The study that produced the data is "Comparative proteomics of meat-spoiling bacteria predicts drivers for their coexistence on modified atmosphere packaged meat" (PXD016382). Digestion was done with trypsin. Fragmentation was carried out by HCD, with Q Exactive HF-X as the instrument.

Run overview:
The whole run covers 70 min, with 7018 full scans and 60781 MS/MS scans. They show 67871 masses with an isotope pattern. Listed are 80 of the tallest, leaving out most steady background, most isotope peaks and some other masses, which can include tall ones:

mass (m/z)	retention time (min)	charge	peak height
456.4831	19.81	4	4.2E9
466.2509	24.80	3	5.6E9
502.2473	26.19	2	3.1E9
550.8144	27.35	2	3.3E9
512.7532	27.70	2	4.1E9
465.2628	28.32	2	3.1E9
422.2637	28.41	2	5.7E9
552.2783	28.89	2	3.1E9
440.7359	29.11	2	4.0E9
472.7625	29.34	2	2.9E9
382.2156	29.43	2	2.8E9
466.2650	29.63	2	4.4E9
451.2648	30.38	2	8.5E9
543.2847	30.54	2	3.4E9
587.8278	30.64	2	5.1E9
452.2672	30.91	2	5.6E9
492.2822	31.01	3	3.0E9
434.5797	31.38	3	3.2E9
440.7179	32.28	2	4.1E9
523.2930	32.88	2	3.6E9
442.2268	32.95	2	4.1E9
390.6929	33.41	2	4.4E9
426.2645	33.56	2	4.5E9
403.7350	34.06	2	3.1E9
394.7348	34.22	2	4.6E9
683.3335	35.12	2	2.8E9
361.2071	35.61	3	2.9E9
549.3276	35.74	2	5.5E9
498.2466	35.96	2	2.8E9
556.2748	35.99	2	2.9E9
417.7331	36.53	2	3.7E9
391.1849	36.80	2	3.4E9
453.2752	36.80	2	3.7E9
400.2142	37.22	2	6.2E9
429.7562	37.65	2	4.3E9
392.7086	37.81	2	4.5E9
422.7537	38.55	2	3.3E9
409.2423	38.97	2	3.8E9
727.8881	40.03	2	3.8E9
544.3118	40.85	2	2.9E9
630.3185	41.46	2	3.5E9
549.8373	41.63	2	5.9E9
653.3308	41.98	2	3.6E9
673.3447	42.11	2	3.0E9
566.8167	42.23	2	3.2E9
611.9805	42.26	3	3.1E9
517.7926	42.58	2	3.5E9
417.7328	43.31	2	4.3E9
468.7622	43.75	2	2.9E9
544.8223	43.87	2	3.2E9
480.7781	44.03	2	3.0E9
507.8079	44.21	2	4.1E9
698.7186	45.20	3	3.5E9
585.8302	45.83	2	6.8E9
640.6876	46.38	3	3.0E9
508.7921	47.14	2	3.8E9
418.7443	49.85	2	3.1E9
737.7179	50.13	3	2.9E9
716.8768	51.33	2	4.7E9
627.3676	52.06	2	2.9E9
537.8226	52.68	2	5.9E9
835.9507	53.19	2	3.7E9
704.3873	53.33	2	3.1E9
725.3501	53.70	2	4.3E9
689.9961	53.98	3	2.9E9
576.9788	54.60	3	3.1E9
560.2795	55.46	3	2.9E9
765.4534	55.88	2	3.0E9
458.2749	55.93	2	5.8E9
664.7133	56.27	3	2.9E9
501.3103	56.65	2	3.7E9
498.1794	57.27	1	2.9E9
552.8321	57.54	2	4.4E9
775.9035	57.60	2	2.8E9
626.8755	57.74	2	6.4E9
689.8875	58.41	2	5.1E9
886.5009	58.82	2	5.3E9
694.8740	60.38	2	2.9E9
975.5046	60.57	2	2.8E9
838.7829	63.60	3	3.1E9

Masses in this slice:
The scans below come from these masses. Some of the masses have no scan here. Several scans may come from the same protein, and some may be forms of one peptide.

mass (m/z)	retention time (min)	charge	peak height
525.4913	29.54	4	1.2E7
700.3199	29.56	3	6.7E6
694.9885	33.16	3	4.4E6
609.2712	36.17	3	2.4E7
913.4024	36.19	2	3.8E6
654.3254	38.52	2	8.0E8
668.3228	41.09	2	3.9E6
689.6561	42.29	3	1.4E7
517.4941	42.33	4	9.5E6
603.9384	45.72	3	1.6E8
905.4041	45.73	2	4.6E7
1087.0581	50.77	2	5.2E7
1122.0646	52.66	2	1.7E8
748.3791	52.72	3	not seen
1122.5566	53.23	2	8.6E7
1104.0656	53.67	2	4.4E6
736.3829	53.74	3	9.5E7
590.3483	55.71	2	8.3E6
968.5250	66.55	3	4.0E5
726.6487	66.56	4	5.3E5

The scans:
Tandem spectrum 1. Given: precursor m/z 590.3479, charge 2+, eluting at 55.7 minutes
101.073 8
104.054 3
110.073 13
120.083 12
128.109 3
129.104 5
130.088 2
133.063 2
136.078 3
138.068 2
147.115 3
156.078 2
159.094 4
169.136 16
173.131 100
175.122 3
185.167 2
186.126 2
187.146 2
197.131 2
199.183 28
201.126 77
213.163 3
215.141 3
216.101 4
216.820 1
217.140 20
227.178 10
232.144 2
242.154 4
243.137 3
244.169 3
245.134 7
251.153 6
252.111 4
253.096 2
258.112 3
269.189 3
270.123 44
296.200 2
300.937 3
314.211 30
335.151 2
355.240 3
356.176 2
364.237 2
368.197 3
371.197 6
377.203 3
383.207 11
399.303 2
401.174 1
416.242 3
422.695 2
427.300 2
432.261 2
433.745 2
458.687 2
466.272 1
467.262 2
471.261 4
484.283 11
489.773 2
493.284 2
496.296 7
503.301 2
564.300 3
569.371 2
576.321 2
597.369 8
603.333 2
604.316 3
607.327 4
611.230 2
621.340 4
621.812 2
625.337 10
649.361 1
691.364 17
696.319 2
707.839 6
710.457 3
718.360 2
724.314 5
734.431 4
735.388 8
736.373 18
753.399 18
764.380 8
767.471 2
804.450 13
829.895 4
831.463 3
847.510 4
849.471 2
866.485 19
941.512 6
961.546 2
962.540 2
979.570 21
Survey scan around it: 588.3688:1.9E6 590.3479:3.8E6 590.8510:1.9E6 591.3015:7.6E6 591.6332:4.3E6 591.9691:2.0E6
Proposed sequence: TVLIQELIHN
Estimated confidence: 99%
Peak annotations: 101.07 [imm Q], 110.07 [imm H], 133.06 [y1], 173.13 [a2], 185.17 [VL-CO internal], 199.18 [LI-CO internal], 201.13 [b2], 213.16 [VL internal], 215.14 [EL-CO internal], 227.18 [LI internal], 242.15 [IQ internal], 243.14 [EL internal], 251.15 [IH internal], 252.11 [y2-H2O], 253.10 [y2-NH3], 258.11 [QE internal], 270.12 [y2], 296.20 [b3-H2O], 314.21 [b3], 355.24 [LIQ internal], 364.24 [LIH internal], 368.20 [y6-H2O++], 371.20 [IQE internal], 377.20 [y6++], 383.21 [y3], 399.30 [a4], 427.30 [b4], 433.75 [y7++], 484.28 [LIQE internal], 493.28 [ELIH internal], 496.30 [y4], 607.33 [y5-H2O], 625.34 [y5], 735.39 [y6-H2O], 736.37 [y6-NH3], 753.40 [y6], 866.49 [y7], 962.54 [y8-NH3], 979.57 [y8]

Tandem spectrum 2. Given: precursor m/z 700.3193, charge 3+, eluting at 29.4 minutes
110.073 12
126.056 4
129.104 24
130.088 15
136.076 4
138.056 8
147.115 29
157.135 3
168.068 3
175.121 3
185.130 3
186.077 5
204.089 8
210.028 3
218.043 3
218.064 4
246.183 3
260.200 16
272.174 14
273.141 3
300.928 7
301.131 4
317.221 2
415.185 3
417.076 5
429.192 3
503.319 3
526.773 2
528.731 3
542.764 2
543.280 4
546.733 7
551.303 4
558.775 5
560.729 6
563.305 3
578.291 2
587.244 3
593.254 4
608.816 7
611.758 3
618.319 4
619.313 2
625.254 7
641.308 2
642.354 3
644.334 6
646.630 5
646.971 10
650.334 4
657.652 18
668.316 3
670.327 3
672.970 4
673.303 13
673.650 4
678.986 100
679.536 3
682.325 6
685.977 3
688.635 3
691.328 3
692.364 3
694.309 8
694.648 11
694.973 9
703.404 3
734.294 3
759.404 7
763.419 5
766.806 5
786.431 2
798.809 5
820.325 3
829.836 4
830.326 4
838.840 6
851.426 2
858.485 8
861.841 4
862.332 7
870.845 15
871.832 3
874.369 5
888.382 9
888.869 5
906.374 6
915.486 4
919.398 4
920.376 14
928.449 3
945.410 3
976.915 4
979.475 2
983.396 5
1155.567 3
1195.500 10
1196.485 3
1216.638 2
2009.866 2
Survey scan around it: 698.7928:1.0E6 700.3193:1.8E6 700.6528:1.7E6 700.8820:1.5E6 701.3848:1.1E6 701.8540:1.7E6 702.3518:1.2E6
Proposed sequence: TREGNDM(ox)YHEM(ox)AESGVLK
Estimated confidence: 99%
Peak annotations: 110.07 [imm H], 129.10 [y1-H2O], 130.09 [y1-NH3], 136.08 [imm Y], 147.12 [y1], 260.20 [y2], 503.32 [y5], 526.77 [y10-CH4SO++], 558.78 [y10++], 560.73 [b9++], 625.25 [b10++], 673.30 [b6], 678.99 [precursor-CH4SO+++], 694.31 [precursor-H2O+++], 694.65 [precursor-NH3+++], 703.40 [y7], 734.29 [b12++], 798.81 [b13++], 820.33 [b7], 861.84 [b15-H2O++], 862.33 [b15-NH3++], 870.85 [b15++], 915.49 [y9-CH4SO], 919.40 [b8-CH4SO], 920.38 [b16++], 976.92 [b17++], 979.48 [y9], 983.40 [b8]

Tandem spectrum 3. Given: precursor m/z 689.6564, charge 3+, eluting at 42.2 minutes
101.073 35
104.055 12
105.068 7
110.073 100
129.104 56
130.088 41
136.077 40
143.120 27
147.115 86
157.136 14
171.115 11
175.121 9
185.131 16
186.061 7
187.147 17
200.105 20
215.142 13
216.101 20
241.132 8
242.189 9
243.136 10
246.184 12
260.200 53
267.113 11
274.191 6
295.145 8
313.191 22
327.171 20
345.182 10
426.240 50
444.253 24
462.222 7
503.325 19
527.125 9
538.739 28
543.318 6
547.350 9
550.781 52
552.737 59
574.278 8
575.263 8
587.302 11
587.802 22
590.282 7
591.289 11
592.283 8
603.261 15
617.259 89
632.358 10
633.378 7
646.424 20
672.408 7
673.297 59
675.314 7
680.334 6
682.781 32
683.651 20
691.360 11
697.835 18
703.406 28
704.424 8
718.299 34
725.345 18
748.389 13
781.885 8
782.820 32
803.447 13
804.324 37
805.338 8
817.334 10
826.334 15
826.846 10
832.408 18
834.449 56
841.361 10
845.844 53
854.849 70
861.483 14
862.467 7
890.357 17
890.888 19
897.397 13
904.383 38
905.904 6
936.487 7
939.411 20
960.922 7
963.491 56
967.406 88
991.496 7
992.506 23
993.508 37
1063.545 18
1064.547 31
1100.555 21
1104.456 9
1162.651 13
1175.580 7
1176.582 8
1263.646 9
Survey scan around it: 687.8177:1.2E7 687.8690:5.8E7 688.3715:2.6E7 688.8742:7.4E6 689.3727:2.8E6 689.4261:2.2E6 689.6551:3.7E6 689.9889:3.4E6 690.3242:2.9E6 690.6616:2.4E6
Against scan 2, the neutral mass is about 31.99 Da lighter. Shared peaks include that scan's b6, y1, y2, y5 and y7. Moved by the same mass, divided by the ion's charge: that scan's b12++ to 718.30, b13++ to 782.82, b15++ to 854.85, b16++ to 904.38, b17++ to 960.92.
Proposed sequence: TREGNDMYHEMAESGVLK
Estimated confidence: 99%
Peak annotations: 104.06 [imm M], 110.07 [imm H], 129.10 [y1-H2O], 130.09 [y1-NH3], 136.08 [imm Y], 147.12 [y1], 241.13 [b2-NH3], 242.19 [y2-H2O], 260.20 [y2], 267.11 [HE internal], 503.33 [y5], 550.78 [y10++], 552.74 [b9++], 617.26 [b10++], 673.30 [b6], 682.78 [b11++], 683.65 [precursor-H2O+++], 697.84 [y12++], 703.41 [y7], 718.30 [b12++], 782.82 [b13++], 817.33 [b14-H2O++], 826.33 [b14++], 834.45 [y8], 845.84 [b15-H2O++], 854.85 [b15++], 904.38 [b16++], 939.41 [a8], 960.92 [b17++], 963.49 [y9], 967.41 [b8], 1100.56 [y10]

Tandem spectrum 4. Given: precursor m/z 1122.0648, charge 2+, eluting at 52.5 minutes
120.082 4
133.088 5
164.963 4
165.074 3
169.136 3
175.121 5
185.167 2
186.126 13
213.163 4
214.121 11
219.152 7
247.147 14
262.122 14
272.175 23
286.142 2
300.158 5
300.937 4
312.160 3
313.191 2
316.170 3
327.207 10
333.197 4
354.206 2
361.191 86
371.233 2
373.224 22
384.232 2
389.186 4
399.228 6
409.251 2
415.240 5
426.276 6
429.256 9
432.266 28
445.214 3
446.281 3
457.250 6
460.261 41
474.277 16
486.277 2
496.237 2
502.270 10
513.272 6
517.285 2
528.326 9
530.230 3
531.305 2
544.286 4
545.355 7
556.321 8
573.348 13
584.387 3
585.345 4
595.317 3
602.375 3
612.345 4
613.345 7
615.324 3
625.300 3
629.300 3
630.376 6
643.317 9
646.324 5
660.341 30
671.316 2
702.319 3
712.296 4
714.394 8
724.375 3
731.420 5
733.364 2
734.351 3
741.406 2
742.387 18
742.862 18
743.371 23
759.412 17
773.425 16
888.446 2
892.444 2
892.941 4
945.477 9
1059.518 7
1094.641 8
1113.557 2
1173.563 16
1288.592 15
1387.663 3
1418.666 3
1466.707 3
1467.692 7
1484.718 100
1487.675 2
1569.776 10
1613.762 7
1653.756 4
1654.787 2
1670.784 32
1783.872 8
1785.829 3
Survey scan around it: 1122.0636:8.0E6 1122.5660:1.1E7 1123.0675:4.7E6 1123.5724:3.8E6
Proposed sequence: VFNVLGEPVDNNGDISAETPR
Estimated confidence: 99%
Peak annotations: 120.08 [imm F], 175.12 [y1], 185.17 [VL-CO internal], 186.13 [NV-CO internal], 213.16 [VL internal], 214.12 [NV internal], 219.15 [a2], 247.15 [b2], 262.12 [FN internal], 272.18 [y2], 286.14 [GDI internal], 300.16 [LGE internal], 312.16 [PVD internal], 327.21 [NVL internal], 333.20 [a3], 361.19 [b3], 373.22 [y3], 384.23 [NVLG internal], 399.23 [VLGE internal], 432.27 [a4], 460.26 [b4], 474.28 [FNVL internal], 502.27 [y4], 545.36 [a5], 556.32 [b5-NH3], 573.35 [b5], 613.35 [b6-NH3], 643.32 [y6-NH3], 660.34 [y6], 731.42 [a7], 734.35 [y14-NH3++], 741.41 [b7-H2O], 742.39 [b7-NH3], 742.86 [y14++], 743.37 [y14++ isotope], 759.41 [b7], 773.43 [y7], 888.45 [y8], 892.44 [y17++], 892.94 [y17++ isotope], 945.48 [y9], 1059.52 [y10], 1113.56 [precursor-NH3++], 1173.56 [y11], 1288.59 [y12], 1387.66 [y13], 1466.71 [y14-H2O], 1467.69 [y14-NH3], 1484.72 [y14], 1613.76 [y15], 1653.76 [y16-NH3], 1670.78 [y16], 1783.87 [y17]

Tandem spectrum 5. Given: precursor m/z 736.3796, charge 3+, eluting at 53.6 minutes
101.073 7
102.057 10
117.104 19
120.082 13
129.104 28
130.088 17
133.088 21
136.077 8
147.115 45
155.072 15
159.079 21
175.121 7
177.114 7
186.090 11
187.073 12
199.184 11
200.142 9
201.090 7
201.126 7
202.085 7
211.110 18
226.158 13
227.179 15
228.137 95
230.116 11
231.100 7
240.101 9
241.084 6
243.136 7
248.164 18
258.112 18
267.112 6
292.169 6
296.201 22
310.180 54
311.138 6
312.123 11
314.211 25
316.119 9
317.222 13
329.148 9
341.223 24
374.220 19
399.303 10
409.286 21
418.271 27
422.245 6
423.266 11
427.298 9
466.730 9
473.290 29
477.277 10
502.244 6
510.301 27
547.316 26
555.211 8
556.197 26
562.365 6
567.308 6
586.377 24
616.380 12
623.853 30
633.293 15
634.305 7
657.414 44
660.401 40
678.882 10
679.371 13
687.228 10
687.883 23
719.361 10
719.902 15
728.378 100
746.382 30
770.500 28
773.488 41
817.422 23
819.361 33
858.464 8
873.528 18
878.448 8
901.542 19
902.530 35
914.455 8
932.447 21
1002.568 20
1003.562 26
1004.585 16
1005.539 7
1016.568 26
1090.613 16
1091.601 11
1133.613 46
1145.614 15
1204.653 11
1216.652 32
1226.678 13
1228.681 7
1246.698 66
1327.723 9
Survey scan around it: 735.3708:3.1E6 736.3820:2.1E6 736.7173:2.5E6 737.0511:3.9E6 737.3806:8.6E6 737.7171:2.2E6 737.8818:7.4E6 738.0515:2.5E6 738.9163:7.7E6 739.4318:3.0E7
Proposed sequence: DAPKYDELANSTEILETGIK
Estimated confidence: 90%
Peak annotations: 102.06 [imm E], 129.10 [y1-H2O], 130.09 [y1-NH3], 136.08 [imm Y], 147.12 [y1], 159.08 [a2], 187.07 [b2], 201.13 [y4-NH3++], 317.22 [y3], 418.27 [y4], 466.73 [b8++], 502.24 [b9++], 547.32 [y5], 633.29 [PKYDE internal], 660.40 [y6], 746.38 [PKYDEL internal], 773.49 [y7], 819.36 [b7], 902.53 [y8], 932.45 [b8], 1090.61 [y10], 1204.65 [y11]

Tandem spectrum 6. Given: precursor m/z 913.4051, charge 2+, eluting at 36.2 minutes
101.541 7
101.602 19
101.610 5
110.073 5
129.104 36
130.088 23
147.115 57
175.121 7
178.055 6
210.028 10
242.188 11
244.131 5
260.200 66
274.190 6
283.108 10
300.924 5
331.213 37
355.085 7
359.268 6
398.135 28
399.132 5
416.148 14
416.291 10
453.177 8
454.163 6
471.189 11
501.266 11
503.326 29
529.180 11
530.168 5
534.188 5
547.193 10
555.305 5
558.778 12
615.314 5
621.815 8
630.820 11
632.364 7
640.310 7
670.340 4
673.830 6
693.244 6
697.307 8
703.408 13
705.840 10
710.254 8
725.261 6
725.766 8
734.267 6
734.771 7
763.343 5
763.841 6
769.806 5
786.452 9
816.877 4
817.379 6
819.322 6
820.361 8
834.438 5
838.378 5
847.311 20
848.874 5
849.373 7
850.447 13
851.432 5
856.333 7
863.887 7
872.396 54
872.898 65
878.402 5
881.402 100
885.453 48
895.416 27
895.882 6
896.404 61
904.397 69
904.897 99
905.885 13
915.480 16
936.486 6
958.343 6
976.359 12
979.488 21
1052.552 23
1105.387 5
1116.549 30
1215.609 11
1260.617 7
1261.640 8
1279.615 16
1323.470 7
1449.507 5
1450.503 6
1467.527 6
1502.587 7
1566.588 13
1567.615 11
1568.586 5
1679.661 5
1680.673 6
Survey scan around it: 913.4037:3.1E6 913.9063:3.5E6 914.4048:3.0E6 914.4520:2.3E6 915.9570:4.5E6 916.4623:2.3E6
Compared with scan 2, this peptide measures about 273.14 Da lighter. The peaks in common include scan 2's y1, y2, y5, y7, y9 and y10++. Moved by the same mass, divided by the ion's charge: scan 2's b7 to 547.19 (b5 here), b8 to 710.25 (b6 here), b15++ to 734.27 (b13++ here).
Proposed sequence: EGNDMYHEM(ox)AESGVLK
Estimated confidence: 99%
Peak annotations: 110.07 [imm H], 129.10 [y1-H2O], 130.09 [y1-NH3], 147.12 [y1], 242.19 [y2-H2O], 244.13 [SGV internal], 260.20 [y2], 283.11 [b3-H2O], 359.27 [y3], 398.14 [b4-H2O], 416.15 [b4], 416.29 [y4], 503.33 [y5], 529.18 [b5-H2O], 530.17 [b5-NH3], 547.19 [b5], 558.78 [y10++], 632.36 [y6], 640.31 [y11++], 673.83 [y12-CH4SO++], 697.31 [y12-NH3++], 703.41 [y7], 705.84 [y12++], 710.25 [b6], 725.26 [b13-H2O++], 725.77 [b13-NH3++], 734.27 [b13++], 734.77 [b13++ isotope], 763.34 [y13++], 763.84 [y13++ isotope], 816.88 [y15-CH4SO++], 817.38 [y15-CH4SO++ isotope], 819.32 [a7], 820.36 [y14++], 847.31 [b7], 848.87 [y15++], 849.37 [y15++ isotope], 850.45 [y8], 881.40 [precursor-CH4SO++], 904.40 [precursor-H2O++], 904.90 [precursor-NH3++], 958.34 [b8-H2O], 976.36 [b8], 979.49 [y9], 1052.55 [y10-CH4SO], 1105.39 [b9-H2O], 1116.55 [y10], 1215.61 [y11-CH4SO], 1279.62 [y11], 1323.47 [b11], 1449.51 [b13-H2O], 1450.50 [b13-NH3], 1467.53 [b13], 1566.59 [b14], 1679.66 [b15], 1680.67 [b15 isotope]

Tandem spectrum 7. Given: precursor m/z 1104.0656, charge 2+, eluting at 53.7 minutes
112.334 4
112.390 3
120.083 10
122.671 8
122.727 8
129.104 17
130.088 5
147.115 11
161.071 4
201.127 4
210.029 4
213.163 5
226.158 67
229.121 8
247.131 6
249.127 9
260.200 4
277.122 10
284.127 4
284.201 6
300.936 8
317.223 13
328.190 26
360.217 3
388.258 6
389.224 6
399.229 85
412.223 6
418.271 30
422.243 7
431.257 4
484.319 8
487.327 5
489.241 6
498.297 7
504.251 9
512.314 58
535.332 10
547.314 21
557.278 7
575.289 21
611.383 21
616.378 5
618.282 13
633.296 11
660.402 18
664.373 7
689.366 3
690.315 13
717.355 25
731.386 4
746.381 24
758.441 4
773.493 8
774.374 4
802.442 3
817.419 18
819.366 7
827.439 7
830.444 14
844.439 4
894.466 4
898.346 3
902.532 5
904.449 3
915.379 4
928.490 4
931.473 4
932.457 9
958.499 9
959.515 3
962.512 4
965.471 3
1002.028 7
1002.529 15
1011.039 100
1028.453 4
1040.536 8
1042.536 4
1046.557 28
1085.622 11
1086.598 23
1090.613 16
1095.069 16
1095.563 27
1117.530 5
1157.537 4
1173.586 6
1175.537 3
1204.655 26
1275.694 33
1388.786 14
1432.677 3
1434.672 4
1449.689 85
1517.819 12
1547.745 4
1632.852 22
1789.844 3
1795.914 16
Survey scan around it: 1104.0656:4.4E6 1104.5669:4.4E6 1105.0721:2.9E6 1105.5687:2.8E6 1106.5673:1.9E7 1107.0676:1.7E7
Same neutral mass as scan 5, at another charge and at about the same time. Shared peaks include scan 5's y3, y4, y5, y6, y7, y8, y10 and y11.
Proposed sequence: DAPKYDELANSTEILETGIK
Estimated confidence: 90%
Peak annotations: 129.10 [y1-H2O], 130.09 [y1-NH3], 147.12 [y1], 260.20 [y2], 284.13 [b3], 317.22 [y3], 389.22 [PKY internal], 412.22 [b4], 418.27 [y4], 504.25 [PKYD internal], 547.31 [y5], 557.28 [b5-H2O], 575.29 [b5], 633.30 [PKYDE internal], 660.40 [y6], 690.32 [b6], 746.38 [PKYDEL internal], 773.49 [y7], 774.37 [b14++], 819.37 [b7], 902.53 [y8], 962.51 [y17++], 965.47 [b18-H2O++], 1002.03 [y18-H2O++], 1002.53 [y18-NH3++], 1011.04 [y18++], 1046.56 [y19++], 1090.61 [y10], 1095.07 [precursor-H2O++], 1095.56 [precursor-NH3++], 1117.53 [b10], 1204.66 [y11], 1275.69 [y12], 1388.79 [y13], 1517.82 [y14], 1547.75 [b14], 1632.85 [y15], 1795.91 [y16]

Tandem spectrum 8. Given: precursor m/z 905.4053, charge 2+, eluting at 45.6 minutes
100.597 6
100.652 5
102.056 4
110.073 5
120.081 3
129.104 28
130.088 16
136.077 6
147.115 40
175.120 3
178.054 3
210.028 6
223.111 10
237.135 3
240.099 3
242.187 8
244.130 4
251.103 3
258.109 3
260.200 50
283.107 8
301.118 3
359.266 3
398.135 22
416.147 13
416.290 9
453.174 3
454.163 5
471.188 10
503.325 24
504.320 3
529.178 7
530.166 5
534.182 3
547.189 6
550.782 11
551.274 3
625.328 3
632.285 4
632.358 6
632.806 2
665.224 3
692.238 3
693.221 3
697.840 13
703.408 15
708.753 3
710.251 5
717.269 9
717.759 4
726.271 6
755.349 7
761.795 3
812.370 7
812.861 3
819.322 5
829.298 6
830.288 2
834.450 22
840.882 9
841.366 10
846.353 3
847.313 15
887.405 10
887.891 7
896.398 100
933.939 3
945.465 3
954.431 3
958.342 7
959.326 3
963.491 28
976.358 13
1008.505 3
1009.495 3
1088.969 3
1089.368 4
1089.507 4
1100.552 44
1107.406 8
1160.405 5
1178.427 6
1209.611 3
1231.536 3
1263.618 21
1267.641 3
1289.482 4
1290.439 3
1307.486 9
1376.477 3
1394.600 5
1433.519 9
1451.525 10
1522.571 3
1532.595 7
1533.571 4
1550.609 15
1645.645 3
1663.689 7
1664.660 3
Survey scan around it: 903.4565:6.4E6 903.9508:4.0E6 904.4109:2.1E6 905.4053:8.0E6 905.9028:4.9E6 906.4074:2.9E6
Relative to scan 6, this peptide measures about 16.00 Da lighter. The peaks in common include scan 6's b7, b8, y1, y2, y3, y4, y5 and y7. Moved by the same mass, divided by the ion's charge: scan 6's b11 to 1307.49, b13 to 1451.53, b13++ to 726.27, b14 to 1550.61, b15 to 1663.69.
Proposed sequence: EGNDMYHEMAESGVLK
Estimated confidence: 99%
Peak annotations: 102.06 [a1], 110.07 [imm H], 129.10 [y1-H2O], 130.09 [y1-NH3], 136.08 [imm Y], 147.12 [y1], 242.19 [y2-H2O], 244.13 [SGV internal], 260.20 [y2], 283.11 [b3-H2O], 301.12 [b3], 359.27 [y3], 398.14 [b4-H2O], 416.15 [b4], 416.29 [y4], 503.33 [y5], 529.18 [b5-H2O], 530.17 [b5-NH3], 547.19 [b5], 550.78 [y10++], 692.24 [b6-H2O], 693.22 [b6-NH3], 697.84 [y12++], 703.41 [y7], 710.25 [b6], 717.27 [b13-H2O++], 717.76 [b13-NH3++], 726.27 [b13++], 755.35 [y13++], 812.37 [y14++], 819.32 [a7], 829.30 [b7-H2O], 830.29 [b7-NH3], 834.45 [y8], 840.88 [y15++], 847.31 [b7], 896.40 [precursor-H2O++], 958.34 [b8-H2O], 959.33 [b8-NH3], 963.49 [y9], 976.36 [b8], 1100.55 [y10], 1107.41 [b9], 1178.43 [b10], 1263.62 [y11], 1289.48 [b11-H2O], 1307.49 [b11], 1433.52 [b13-H2O], 1451.53 [b13], 1532.60 [b14-H2O], 1533.57 [b14-NH3], 1550.61 [b14], 1663.69 [b15]

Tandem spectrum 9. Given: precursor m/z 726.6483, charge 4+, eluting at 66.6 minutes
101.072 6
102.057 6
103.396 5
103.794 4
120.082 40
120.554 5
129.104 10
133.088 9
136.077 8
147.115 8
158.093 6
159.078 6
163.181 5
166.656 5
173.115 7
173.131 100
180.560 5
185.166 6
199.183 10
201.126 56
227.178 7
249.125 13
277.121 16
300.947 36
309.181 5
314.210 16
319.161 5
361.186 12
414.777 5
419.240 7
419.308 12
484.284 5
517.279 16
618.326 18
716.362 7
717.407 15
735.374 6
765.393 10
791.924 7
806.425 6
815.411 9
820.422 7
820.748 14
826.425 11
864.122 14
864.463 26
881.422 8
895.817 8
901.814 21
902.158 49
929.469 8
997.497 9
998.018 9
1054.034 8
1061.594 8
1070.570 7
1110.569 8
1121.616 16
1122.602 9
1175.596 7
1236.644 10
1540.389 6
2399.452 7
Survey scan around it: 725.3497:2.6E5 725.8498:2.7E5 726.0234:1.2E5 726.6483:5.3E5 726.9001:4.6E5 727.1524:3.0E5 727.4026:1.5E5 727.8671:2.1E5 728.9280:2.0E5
Proposed sequence: TVLIQELIHNIAQGHN(deam)GISVFTGVGER
Estimated confidence: 98%
Peak annotations: 101.07 [imm Q], 102.06 [imm E], 120.08 [imm F], 158.09 [y1-NH3], 159.08 [TG internal], 173.13 [a2], 199.18 [LI-CO internal], 201.13 [b2], 227.18 [LI internal], 249.13 [FT internal], 314.21 [b3], 361.19 [y3], 484.28 [LIQE internal], 517.28 [y5], 618.33 [y6], 765.39 [y7], 815.41 [y16++], 826.43 [y23+++], 864.12 [y24+++], 864.46 [y8], 901.81 [y25+++], 997.50 [y19++], 1054.03 [y20++], 1061.59 [b20-NH3++], 1110.57 [y21++], 1121.62 [y11], 1236.64 [y12]

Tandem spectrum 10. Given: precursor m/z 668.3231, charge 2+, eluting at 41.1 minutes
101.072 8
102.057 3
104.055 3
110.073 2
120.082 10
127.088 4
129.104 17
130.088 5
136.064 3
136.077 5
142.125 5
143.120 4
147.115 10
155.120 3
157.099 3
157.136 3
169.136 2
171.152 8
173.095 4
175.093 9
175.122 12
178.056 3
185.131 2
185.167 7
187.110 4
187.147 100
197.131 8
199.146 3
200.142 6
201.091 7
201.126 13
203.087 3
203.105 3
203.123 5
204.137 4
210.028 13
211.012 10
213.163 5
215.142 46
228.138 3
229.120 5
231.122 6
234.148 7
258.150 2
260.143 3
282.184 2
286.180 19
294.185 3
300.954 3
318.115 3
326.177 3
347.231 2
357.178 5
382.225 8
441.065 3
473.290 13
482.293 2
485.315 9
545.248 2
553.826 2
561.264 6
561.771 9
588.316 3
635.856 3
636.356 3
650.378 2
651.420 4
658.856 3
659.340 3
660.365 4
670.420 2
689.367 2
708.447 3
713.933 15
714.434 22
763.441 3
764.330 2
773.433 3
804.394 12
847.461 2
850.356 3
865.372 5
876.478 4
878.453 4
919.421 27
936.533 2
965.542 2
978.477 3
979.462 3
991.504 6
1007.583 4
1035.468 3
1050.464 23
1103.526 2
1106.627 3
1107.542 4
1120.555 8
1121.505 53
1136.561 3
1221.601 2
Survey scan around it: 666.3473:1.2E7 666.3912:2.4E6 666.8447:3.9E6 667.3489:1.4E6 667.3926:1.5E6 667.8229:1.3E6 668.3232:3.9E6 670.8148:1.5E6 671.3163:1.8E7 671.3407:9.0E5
Proposed sequence: TIAMDS(fo)TDGLQR
Estimated confidence: 85%
Alternatives: none of these - 15%
Peak annotations: 101.07 [imm Q], 104.06 [imm M], 157.14 [IA-CO internal], 175.09 [AM-CO internal], 175.12 [y1], 185.13 [IA internal], 187.15 [a2], 197.13 [b2-H2O], 203.09 [AM internal], 215.14 [b2], 286.18 [b3], 318.12 [AMD internal], 473.29 [y4], 588.32 [y5], 689.37 [y6], 804.39 [y7], 919.42 [y8], 1050.46 [y9], 1121.51 [y10]

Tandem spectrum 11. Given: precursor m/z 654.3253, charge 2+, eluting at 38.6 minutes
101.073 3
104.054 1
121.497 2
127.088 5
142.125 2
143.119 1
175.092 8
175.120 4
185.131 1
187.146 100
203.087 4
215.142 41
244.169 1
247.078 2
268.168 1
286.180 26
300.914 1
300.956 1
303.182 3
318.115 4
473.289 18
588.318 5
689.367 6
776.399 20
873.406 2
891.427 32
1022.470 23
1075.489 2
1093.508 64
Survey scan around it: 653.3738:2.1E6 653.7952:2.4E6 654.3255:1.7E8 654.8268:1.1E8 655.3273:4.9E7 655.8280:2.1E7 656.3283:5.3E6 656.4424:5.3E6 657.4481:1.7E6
Relative to scan 10, the neutral mass is about 28.00 Da lighter. The peaks in common include scan 10's b2, b3, y1, y4, y5 and y6. Shifted by that mass: scan 10's y7 to 776.40, y8 to 891.43, y9 to 1022.47, y10 to 1093.51.
Proposed sequence: TIAMDSTDGLQR
Estimated confidence: 99%
Peak annotations: 101.07 [imm Q], 104.05 [imm M], 175.09 [AM-CO internal], 175.12 [y1], 185.13 [IA internal], 187.15 [a2], 203.09 [AM internal], 215.14 [b2], 247.08 [MD internal], 268.17 [b3-H2O], 286.18 [b3], 303.18 [y2], 318.12 [AMD internal], 473.29 [y4], 588.32 [y5], 689.37 [y6], 776.40 [y7], 891.43 [y8], 1022.47 [y9], 1075.49 [y10-H2O], 1093.51 [y10]

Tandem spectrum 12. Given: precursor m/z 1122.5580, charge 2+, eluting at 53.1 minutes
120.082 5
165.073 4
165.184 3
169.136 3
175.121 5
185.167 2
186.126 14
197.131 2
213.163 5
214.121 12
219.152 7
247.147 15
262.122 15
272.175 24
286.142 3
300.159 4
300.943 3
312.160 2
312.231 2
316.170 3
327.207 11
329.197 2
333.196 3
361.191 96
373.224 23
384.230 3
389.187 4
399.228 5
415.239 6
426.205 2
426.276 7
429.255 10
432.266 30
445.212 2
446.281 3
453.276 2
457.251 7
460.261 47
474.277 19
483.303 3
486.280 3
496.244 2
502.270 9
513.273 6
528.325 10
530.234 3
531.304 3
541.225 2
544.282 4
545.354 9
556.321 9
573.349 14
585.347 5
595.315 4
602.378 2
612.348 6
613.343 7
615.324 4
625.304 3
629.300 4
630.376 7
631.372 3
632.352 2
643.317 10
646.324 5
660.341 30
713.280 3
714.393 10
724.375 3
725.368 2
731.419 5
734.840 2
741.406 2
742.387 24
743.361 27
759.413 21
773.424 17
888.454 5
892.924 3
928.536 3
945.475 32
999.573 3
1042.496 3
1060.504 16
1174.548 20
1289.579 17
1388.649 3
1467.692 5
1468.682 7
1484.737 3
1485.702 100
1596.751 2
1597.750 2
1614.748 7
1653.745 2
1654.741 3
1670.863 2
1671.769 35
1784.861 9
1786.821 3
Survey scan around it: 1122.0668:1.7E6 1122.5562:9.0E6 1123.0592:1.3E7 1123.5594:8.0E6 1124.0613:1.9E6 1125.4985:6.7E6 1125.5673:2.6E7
Against scan 4, this peptide measures about 0.99 Da heavier. The peaks in common include that scan's y1, y2, y3, y4, y6, y7, y8 and y9. Shifted by that mass: scan 4's y10 to 1060.50, y11 to 1174.55, y12 to 1289.58, y13 to 1388.65, y14 to 1485.70.
Proposed sequence: VFNVLGEPVDNN(deam)GDISAETPR
Estimated confidence: 98%
Peak annotations: 120.08 [imm F], 169.14 [PV-CO internal], 175.12 [y1], 185.17 [VL-CO internal], 186.13 [NV-CO internal], 197.13 [PV internal], 213.16 [VL internal], 214.12 [NV internal], 219.15 [a2], 247.15 [b2], 262.12 [FN internal], 272.18 [y2], 286.14 [GDI internal], 300.16 [LGE internal], 312.16 [PVD internal], 327.21 [NVL internal], 333.20 [a3], 361.19 [b3], 373.22 [y3], 384.23 [NVLG internal], 399.23 [VLGE internal], 426.21 [PVDN internal], 432.27 [a4], 460.26 [b4], 474.28 [FNVL internal], 502.27 [y4], 545.35 [a5], 556.32 [b5-NH3], 573.35 [b5], 613.34 [b6-NH3], 643.32 [y6-NH3], 660.34 [y6], 731.42 [a7], 734.84 [y14-NH3++], 741.41 [b7-H2O], 742.39 [b7-NH3], 743.36 [y14++], 759.41 [b7], 773.42 [y7], 888.45 [y8], 892.92 [y17++], 945.48 [y9], 1042.50 [y10-H2O], 1060.50 [y10], 1174.55 [y11], 1289.58 [y12], 1388.65 [y13], 1467.69 [y14-H2O], 1468.68 [y14-NH3], 1485.70 [y14], 1614.75 [y15], 1653.75 [y16-H2O], 1654.74 [y16-NH3], 1671.77 [y16], 1784.86 [y17]

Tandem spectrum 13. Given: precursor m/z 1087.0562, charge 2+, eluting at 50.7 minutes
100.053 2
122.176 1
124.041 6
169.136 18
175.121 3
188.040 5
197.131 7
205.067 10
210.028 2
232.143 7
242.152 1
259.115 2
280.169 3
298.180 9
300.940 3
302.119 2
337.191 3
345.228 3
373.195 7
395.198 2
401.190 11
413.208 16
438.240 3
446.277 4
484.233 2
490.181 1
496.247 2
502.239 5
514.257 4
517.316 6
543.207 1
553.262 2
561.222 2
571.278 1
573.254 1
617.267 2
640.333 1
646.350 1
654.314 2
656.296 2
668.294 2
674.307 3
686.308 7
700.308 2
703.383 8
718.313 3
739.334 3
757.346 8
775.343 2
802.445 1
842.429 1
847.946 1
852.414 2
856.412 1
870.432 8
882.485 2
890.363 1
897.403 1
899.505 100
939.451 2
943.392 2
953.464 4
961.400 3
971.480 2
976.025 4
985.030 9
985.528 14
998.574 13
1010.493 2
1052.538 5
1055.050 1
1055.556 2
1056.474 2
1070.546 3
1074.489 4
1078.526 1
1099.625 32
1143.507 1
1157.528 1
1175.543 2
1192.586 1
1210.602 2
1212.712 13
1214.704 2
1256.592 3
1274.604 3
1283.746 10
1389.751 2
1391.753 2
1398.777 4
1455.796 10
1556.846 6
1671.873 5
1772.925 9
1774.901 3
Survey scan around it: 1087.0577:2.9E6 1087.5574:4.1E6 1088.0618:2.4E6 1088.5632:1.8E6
Proposed sequence: GM(ox)PVTDTGDAITVPVGEATLGR
Estimated confidence: 99%
Peak annotations: 169.14 [PV-CO internal], 175.12 [y1], 197.13 [PV internal], 205.07 [b2], 232.14 [y2], 280.17 [PVT-H2O internal], 298.18 [PVT internal], 302.12 [b3], 337.19 [b4-CH4SO], 345.23 [y3], 373.20 [a4], 401.19 [b4], 413.21 [PVTD internal], 438.24 [b5-CH4SO], 446.28 [y4], 484.23 [b5-H2O], 502.24 [b5], 514.26 [PVTDT internal], 517.32 [y5], 571.28 [PVTDTG internal], 617.27 [b6], 654.31 [b7-CH4SO], 700.31 [b7-H2O], 703.38 [y7], 718.31 [b7], 775.34 [b8], 802.45 [y8], 882.49 [y9-NH3], 890.36 [b9], 897.40 [b10-CH4SO], 899.51 [y9], 943.39 [b10-H2O], 961.40 [b10], 976.03 [y20-H2O++], 985.03 [y20++], 985.53 [y20++ isotope], 998.57 [y10], 1010.49 [b11-CH4SO], 1055.05 [precursor-CH4SO++], 1055.56 [precursor-CH4SO++ isotope], 1056.47 [b11-H2O], 1074.49 [b11], 1099.63 [y11], 1157.53 [b12-H2O], 1175.54 [b12], 1210.60 [b13-CH4SO], 1212.71 [y12], 1256.59 [b13-H2O], 1274.60 [b13], 1283.75 [y13], 1398.78 [y14], 1455.80 [y15], 1556.85 [y16], 1671.87 [y17], 1772.93 [y18]

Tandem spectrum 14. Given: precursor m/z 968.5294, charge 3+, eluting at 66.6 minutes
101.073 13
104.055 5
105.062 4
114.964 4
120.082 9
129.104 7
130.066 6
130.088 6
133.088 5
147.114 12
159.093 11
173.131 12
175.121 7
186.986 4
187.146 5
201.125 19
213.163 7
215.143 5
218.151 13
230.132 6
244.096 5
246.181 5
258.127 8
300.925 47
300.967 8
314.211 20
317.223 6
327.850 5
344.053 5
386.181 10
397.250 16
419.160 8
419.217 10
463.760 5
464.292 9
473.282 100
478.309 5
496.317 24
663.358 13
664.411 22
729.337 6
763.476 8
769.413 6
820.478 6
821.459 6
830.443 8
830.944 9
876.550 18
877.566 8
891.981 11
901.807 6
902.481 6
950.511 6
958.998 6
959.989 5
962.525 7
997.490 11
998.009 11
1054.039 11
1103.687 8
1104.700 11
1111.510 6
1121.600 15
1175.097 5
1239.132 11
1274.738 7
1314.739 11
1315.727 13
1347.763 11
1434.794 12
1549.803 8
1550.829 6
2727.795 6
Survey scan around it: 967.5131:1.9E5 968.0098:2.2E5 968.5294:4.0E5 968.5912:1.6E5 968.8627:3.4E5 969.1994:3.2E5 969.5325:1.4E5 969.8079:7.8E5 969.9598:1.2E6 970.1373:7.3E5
Same neutral mass as scan 9, in a different charge state and at about the same time. Recurring here: scan 9's b2, b3, y11, y19++ and y20++.
Proposed sequence: TVLIQELIHNIAQGHN(deam)GISVFTGVGER
Estimated confidence: 85%
Alternatives: none of these - 15%
Peak annotations: 101.07 [imm Q], 120.08 [imm F], 173.13 [a2], 175.12 [y1], 201.13 [b2], 314.21 [b3], 891.98 [b16++], 962.53 [precursor-H2O+++], 997.49 [y19++], 1054.04 [y20++], 1121.60 [y11], 1175.10 [y22++], 1239.13 [y23++], 1274.74 [b11]

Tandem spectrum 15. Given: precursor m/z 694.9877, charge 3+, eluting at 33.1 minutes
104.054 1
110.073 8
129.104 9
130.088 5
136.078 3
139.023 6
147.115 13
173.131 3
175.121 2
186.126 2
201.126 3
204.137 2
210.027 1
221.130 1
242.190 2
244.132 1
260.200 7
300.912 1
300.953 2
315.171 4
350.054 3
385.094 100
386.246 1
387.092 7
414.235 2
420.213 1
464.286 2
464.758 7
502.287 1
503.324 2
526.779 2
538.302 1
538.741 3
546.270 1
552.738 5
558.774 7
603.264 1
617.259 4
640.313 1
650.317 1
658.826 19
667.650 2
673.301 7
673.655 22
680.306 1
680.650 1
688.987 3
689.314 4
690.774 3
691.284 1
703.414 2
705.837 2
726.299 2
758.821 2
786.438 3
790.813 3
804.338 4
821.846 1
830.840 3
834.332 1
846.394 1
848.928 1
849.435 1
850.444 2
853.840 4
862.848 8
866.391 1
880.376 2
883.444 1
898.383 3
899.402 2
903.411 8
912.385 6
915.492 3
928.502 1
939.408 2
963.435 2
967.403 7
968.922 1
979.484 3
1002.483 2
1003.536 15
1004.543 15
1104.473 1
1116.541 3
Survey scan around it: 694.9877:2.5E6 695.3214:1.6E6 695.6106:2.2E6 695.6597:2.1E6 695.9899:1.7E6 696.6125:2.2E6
Compared with scan 2, the neutral mass is about 15.99 Da lighter. Recurring here: that scan's b6, y1, y2, y5, y7, y9 and y10++. Shifted by that mass, divided by the ion's charge: that scan's b7 to 804.34, b8 to 967.40, b9++ to 552.74, b10++ to 617.26, b12++ to 726.30.
Proposed sequence: TREGNDMYHEM(ox)AESGVLK
Estimated confidence: 99%
Peak annotations: 104.05 [imm M], 110.07 [imm H], 129.10 [y1-H2O], 130.09 [y1-NH3], 136.08 [imm Y], 147.12 [y1], 242.19 [y2-H2O], 244.13 [SGV internal], 260.20 [y2], 503.32 [y5], 526.78 [y10-CH4SO++], 552.74 [b9++], 558.77 [y10++], 617.26 [b10++], 640.31 [y11++], 673.30 [b6], 673.66 [precursor-CH4SO+++], 688.99 [precursor-H2O+++], 689.31 [precursor-NH3+++], 690.77 [b11++], 703.41 [y7], 705.84 [y12++], 726.30 [b12++], 790.81 [b13++], 804.34 [b7], 834.33 [b14++], 850.44 [y8], 853.84 [b15-H2O++], 862.85 [b15++], 912.39 [b16++], 915.49 [y9-CH4SO], 939.41 [a8], 967.40 [b8], 968.92 [b17++], 979.48 [y9], 1104.47 [b9], 1116.54 [y10]

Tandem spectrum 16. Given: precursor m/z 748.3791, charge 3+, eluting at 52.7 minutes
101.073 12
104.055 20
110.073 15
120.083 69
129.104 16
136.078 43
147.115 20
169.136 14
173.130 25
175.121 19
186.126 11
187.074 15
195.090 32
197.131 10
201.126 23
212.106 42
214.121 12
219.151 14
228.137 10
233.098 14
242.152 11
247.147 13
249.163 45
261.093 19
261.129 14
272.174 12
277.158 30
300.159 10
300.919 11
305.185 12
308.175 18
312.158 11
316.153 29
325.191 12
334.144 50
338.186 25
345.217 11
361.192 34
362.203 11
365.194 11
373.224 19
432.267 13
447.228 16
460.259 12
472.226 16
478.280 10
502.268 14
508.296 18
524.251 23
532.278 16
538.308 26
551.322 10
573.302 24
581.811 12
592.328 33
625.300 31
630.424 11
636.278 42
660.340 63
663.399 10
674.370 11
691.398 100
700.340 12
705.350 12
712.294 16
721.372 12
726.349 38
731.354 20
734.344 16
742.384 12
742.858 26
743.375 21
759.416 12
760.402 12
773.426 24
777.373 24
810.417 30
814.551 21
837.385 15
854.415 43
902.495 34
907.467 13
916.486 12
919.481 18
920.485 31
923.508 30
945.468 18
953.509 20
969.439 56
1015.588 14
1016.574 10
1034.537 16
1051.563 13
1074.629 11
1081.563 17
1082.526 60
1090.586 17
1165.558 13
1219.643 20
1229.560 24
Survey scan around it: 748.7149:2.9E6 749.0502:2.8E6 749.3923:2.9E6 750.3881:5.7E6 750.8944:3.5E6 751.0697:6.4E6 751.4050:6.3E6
Same neutral mass as scan 4, in a different charge state and at about the same time. Shared peaks include that scan's y1, y2, y3, y4, y6, y7, y9 and y14++.
Proposed sequence: VFNVLGEPVDNNGDISAETPR
Estimated confidence: 99%
Peak annotations: 120.08 [imm F], 175.12 [y1], 219.15 [a2], 247.15 [b2], 272.17 [y2], 300.16 [LGE internal], 312.16 [PVD internal], 316.15 [DIS internal], 361.19 [b3], 373.22 [y3], 432.27 [a4], 460.26 [b4], 502.27 [y4], 573.30 [y5], 636.28 [y12-NH3++], 660.34 [y6], 734.34 [y14-NH3++], 742.38 [b7-NH3], 742.86 [y14++], 759.42 [b7], 773.43 [y7], 945.47 [y9]

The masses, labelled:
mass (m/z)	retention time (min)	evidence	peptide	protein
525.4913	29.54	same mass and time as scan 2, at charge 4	TREGNDM(ox)YHEM(ox)AESGVLK	atpD
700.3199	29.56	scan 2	TREGNDM(ox)YHEM(ox)AESGVLK	atpD
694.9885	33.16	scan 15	TREGNDMYHEM(ox)AESGVLK	atpD
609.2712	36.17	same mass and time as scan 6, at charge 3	EGNDMYHEM(ox)AESGVLK	atpD
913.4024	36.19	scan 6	EGNDMYHEM(ox)AESGVLK	atpD
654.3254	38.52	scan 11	TIAMDSTDGLQR	atpD
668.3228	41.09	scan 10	TIAMDS(fo)TDGLQR	atpD
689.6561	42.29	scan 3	TREGNDMYHEMAESGVLK	atpD
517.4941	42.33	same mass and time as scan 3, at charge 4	TREGNDMYHEMAESGVLK	atpD
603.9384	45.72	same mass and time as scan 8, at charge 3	EGNDMYHEMAESGVLK	atpD
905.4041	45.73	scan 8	EGNDMYHEMAESGVLK	atpD
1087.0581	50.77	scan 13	GM(ox)PVTDTGDAITVPVGEATLGR	atpD
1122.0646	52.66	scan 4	VFNVLGEPVDNNGDISAETPR	atpD
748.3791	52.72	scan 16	VFNVLGEPVDNNGDISAETPR	atpD
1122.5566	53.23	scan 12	VFNVLGEPVDNN(deam)GDISAETPR	atpD
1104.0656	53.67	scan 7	DAPKYDELANSTEILETGIK	atpD
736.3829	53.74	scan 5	DAPKYDELANSTEILETGIK	atpD
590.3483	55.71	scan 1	TVLIQELIHN	atpD
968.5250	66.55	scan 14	TVLIQELIHNIAQGHN(deam)GISVFTGVGER	atpD
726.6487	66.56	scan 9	TVLIQELIHNIAQGHN(deam)GISVFTGVGER	atpD

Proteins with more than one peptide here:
- Scans 1, 2, 3, 4, 5, 6, 7, 8, 9, 10, 11, 12, 13, 14, 15 and 16: 8 peptides of ATP synthase subunit beta (atpD, A0AB35FWI9). These scans cover residues 56-110, 116-135 and 160-204 of its 466 residues.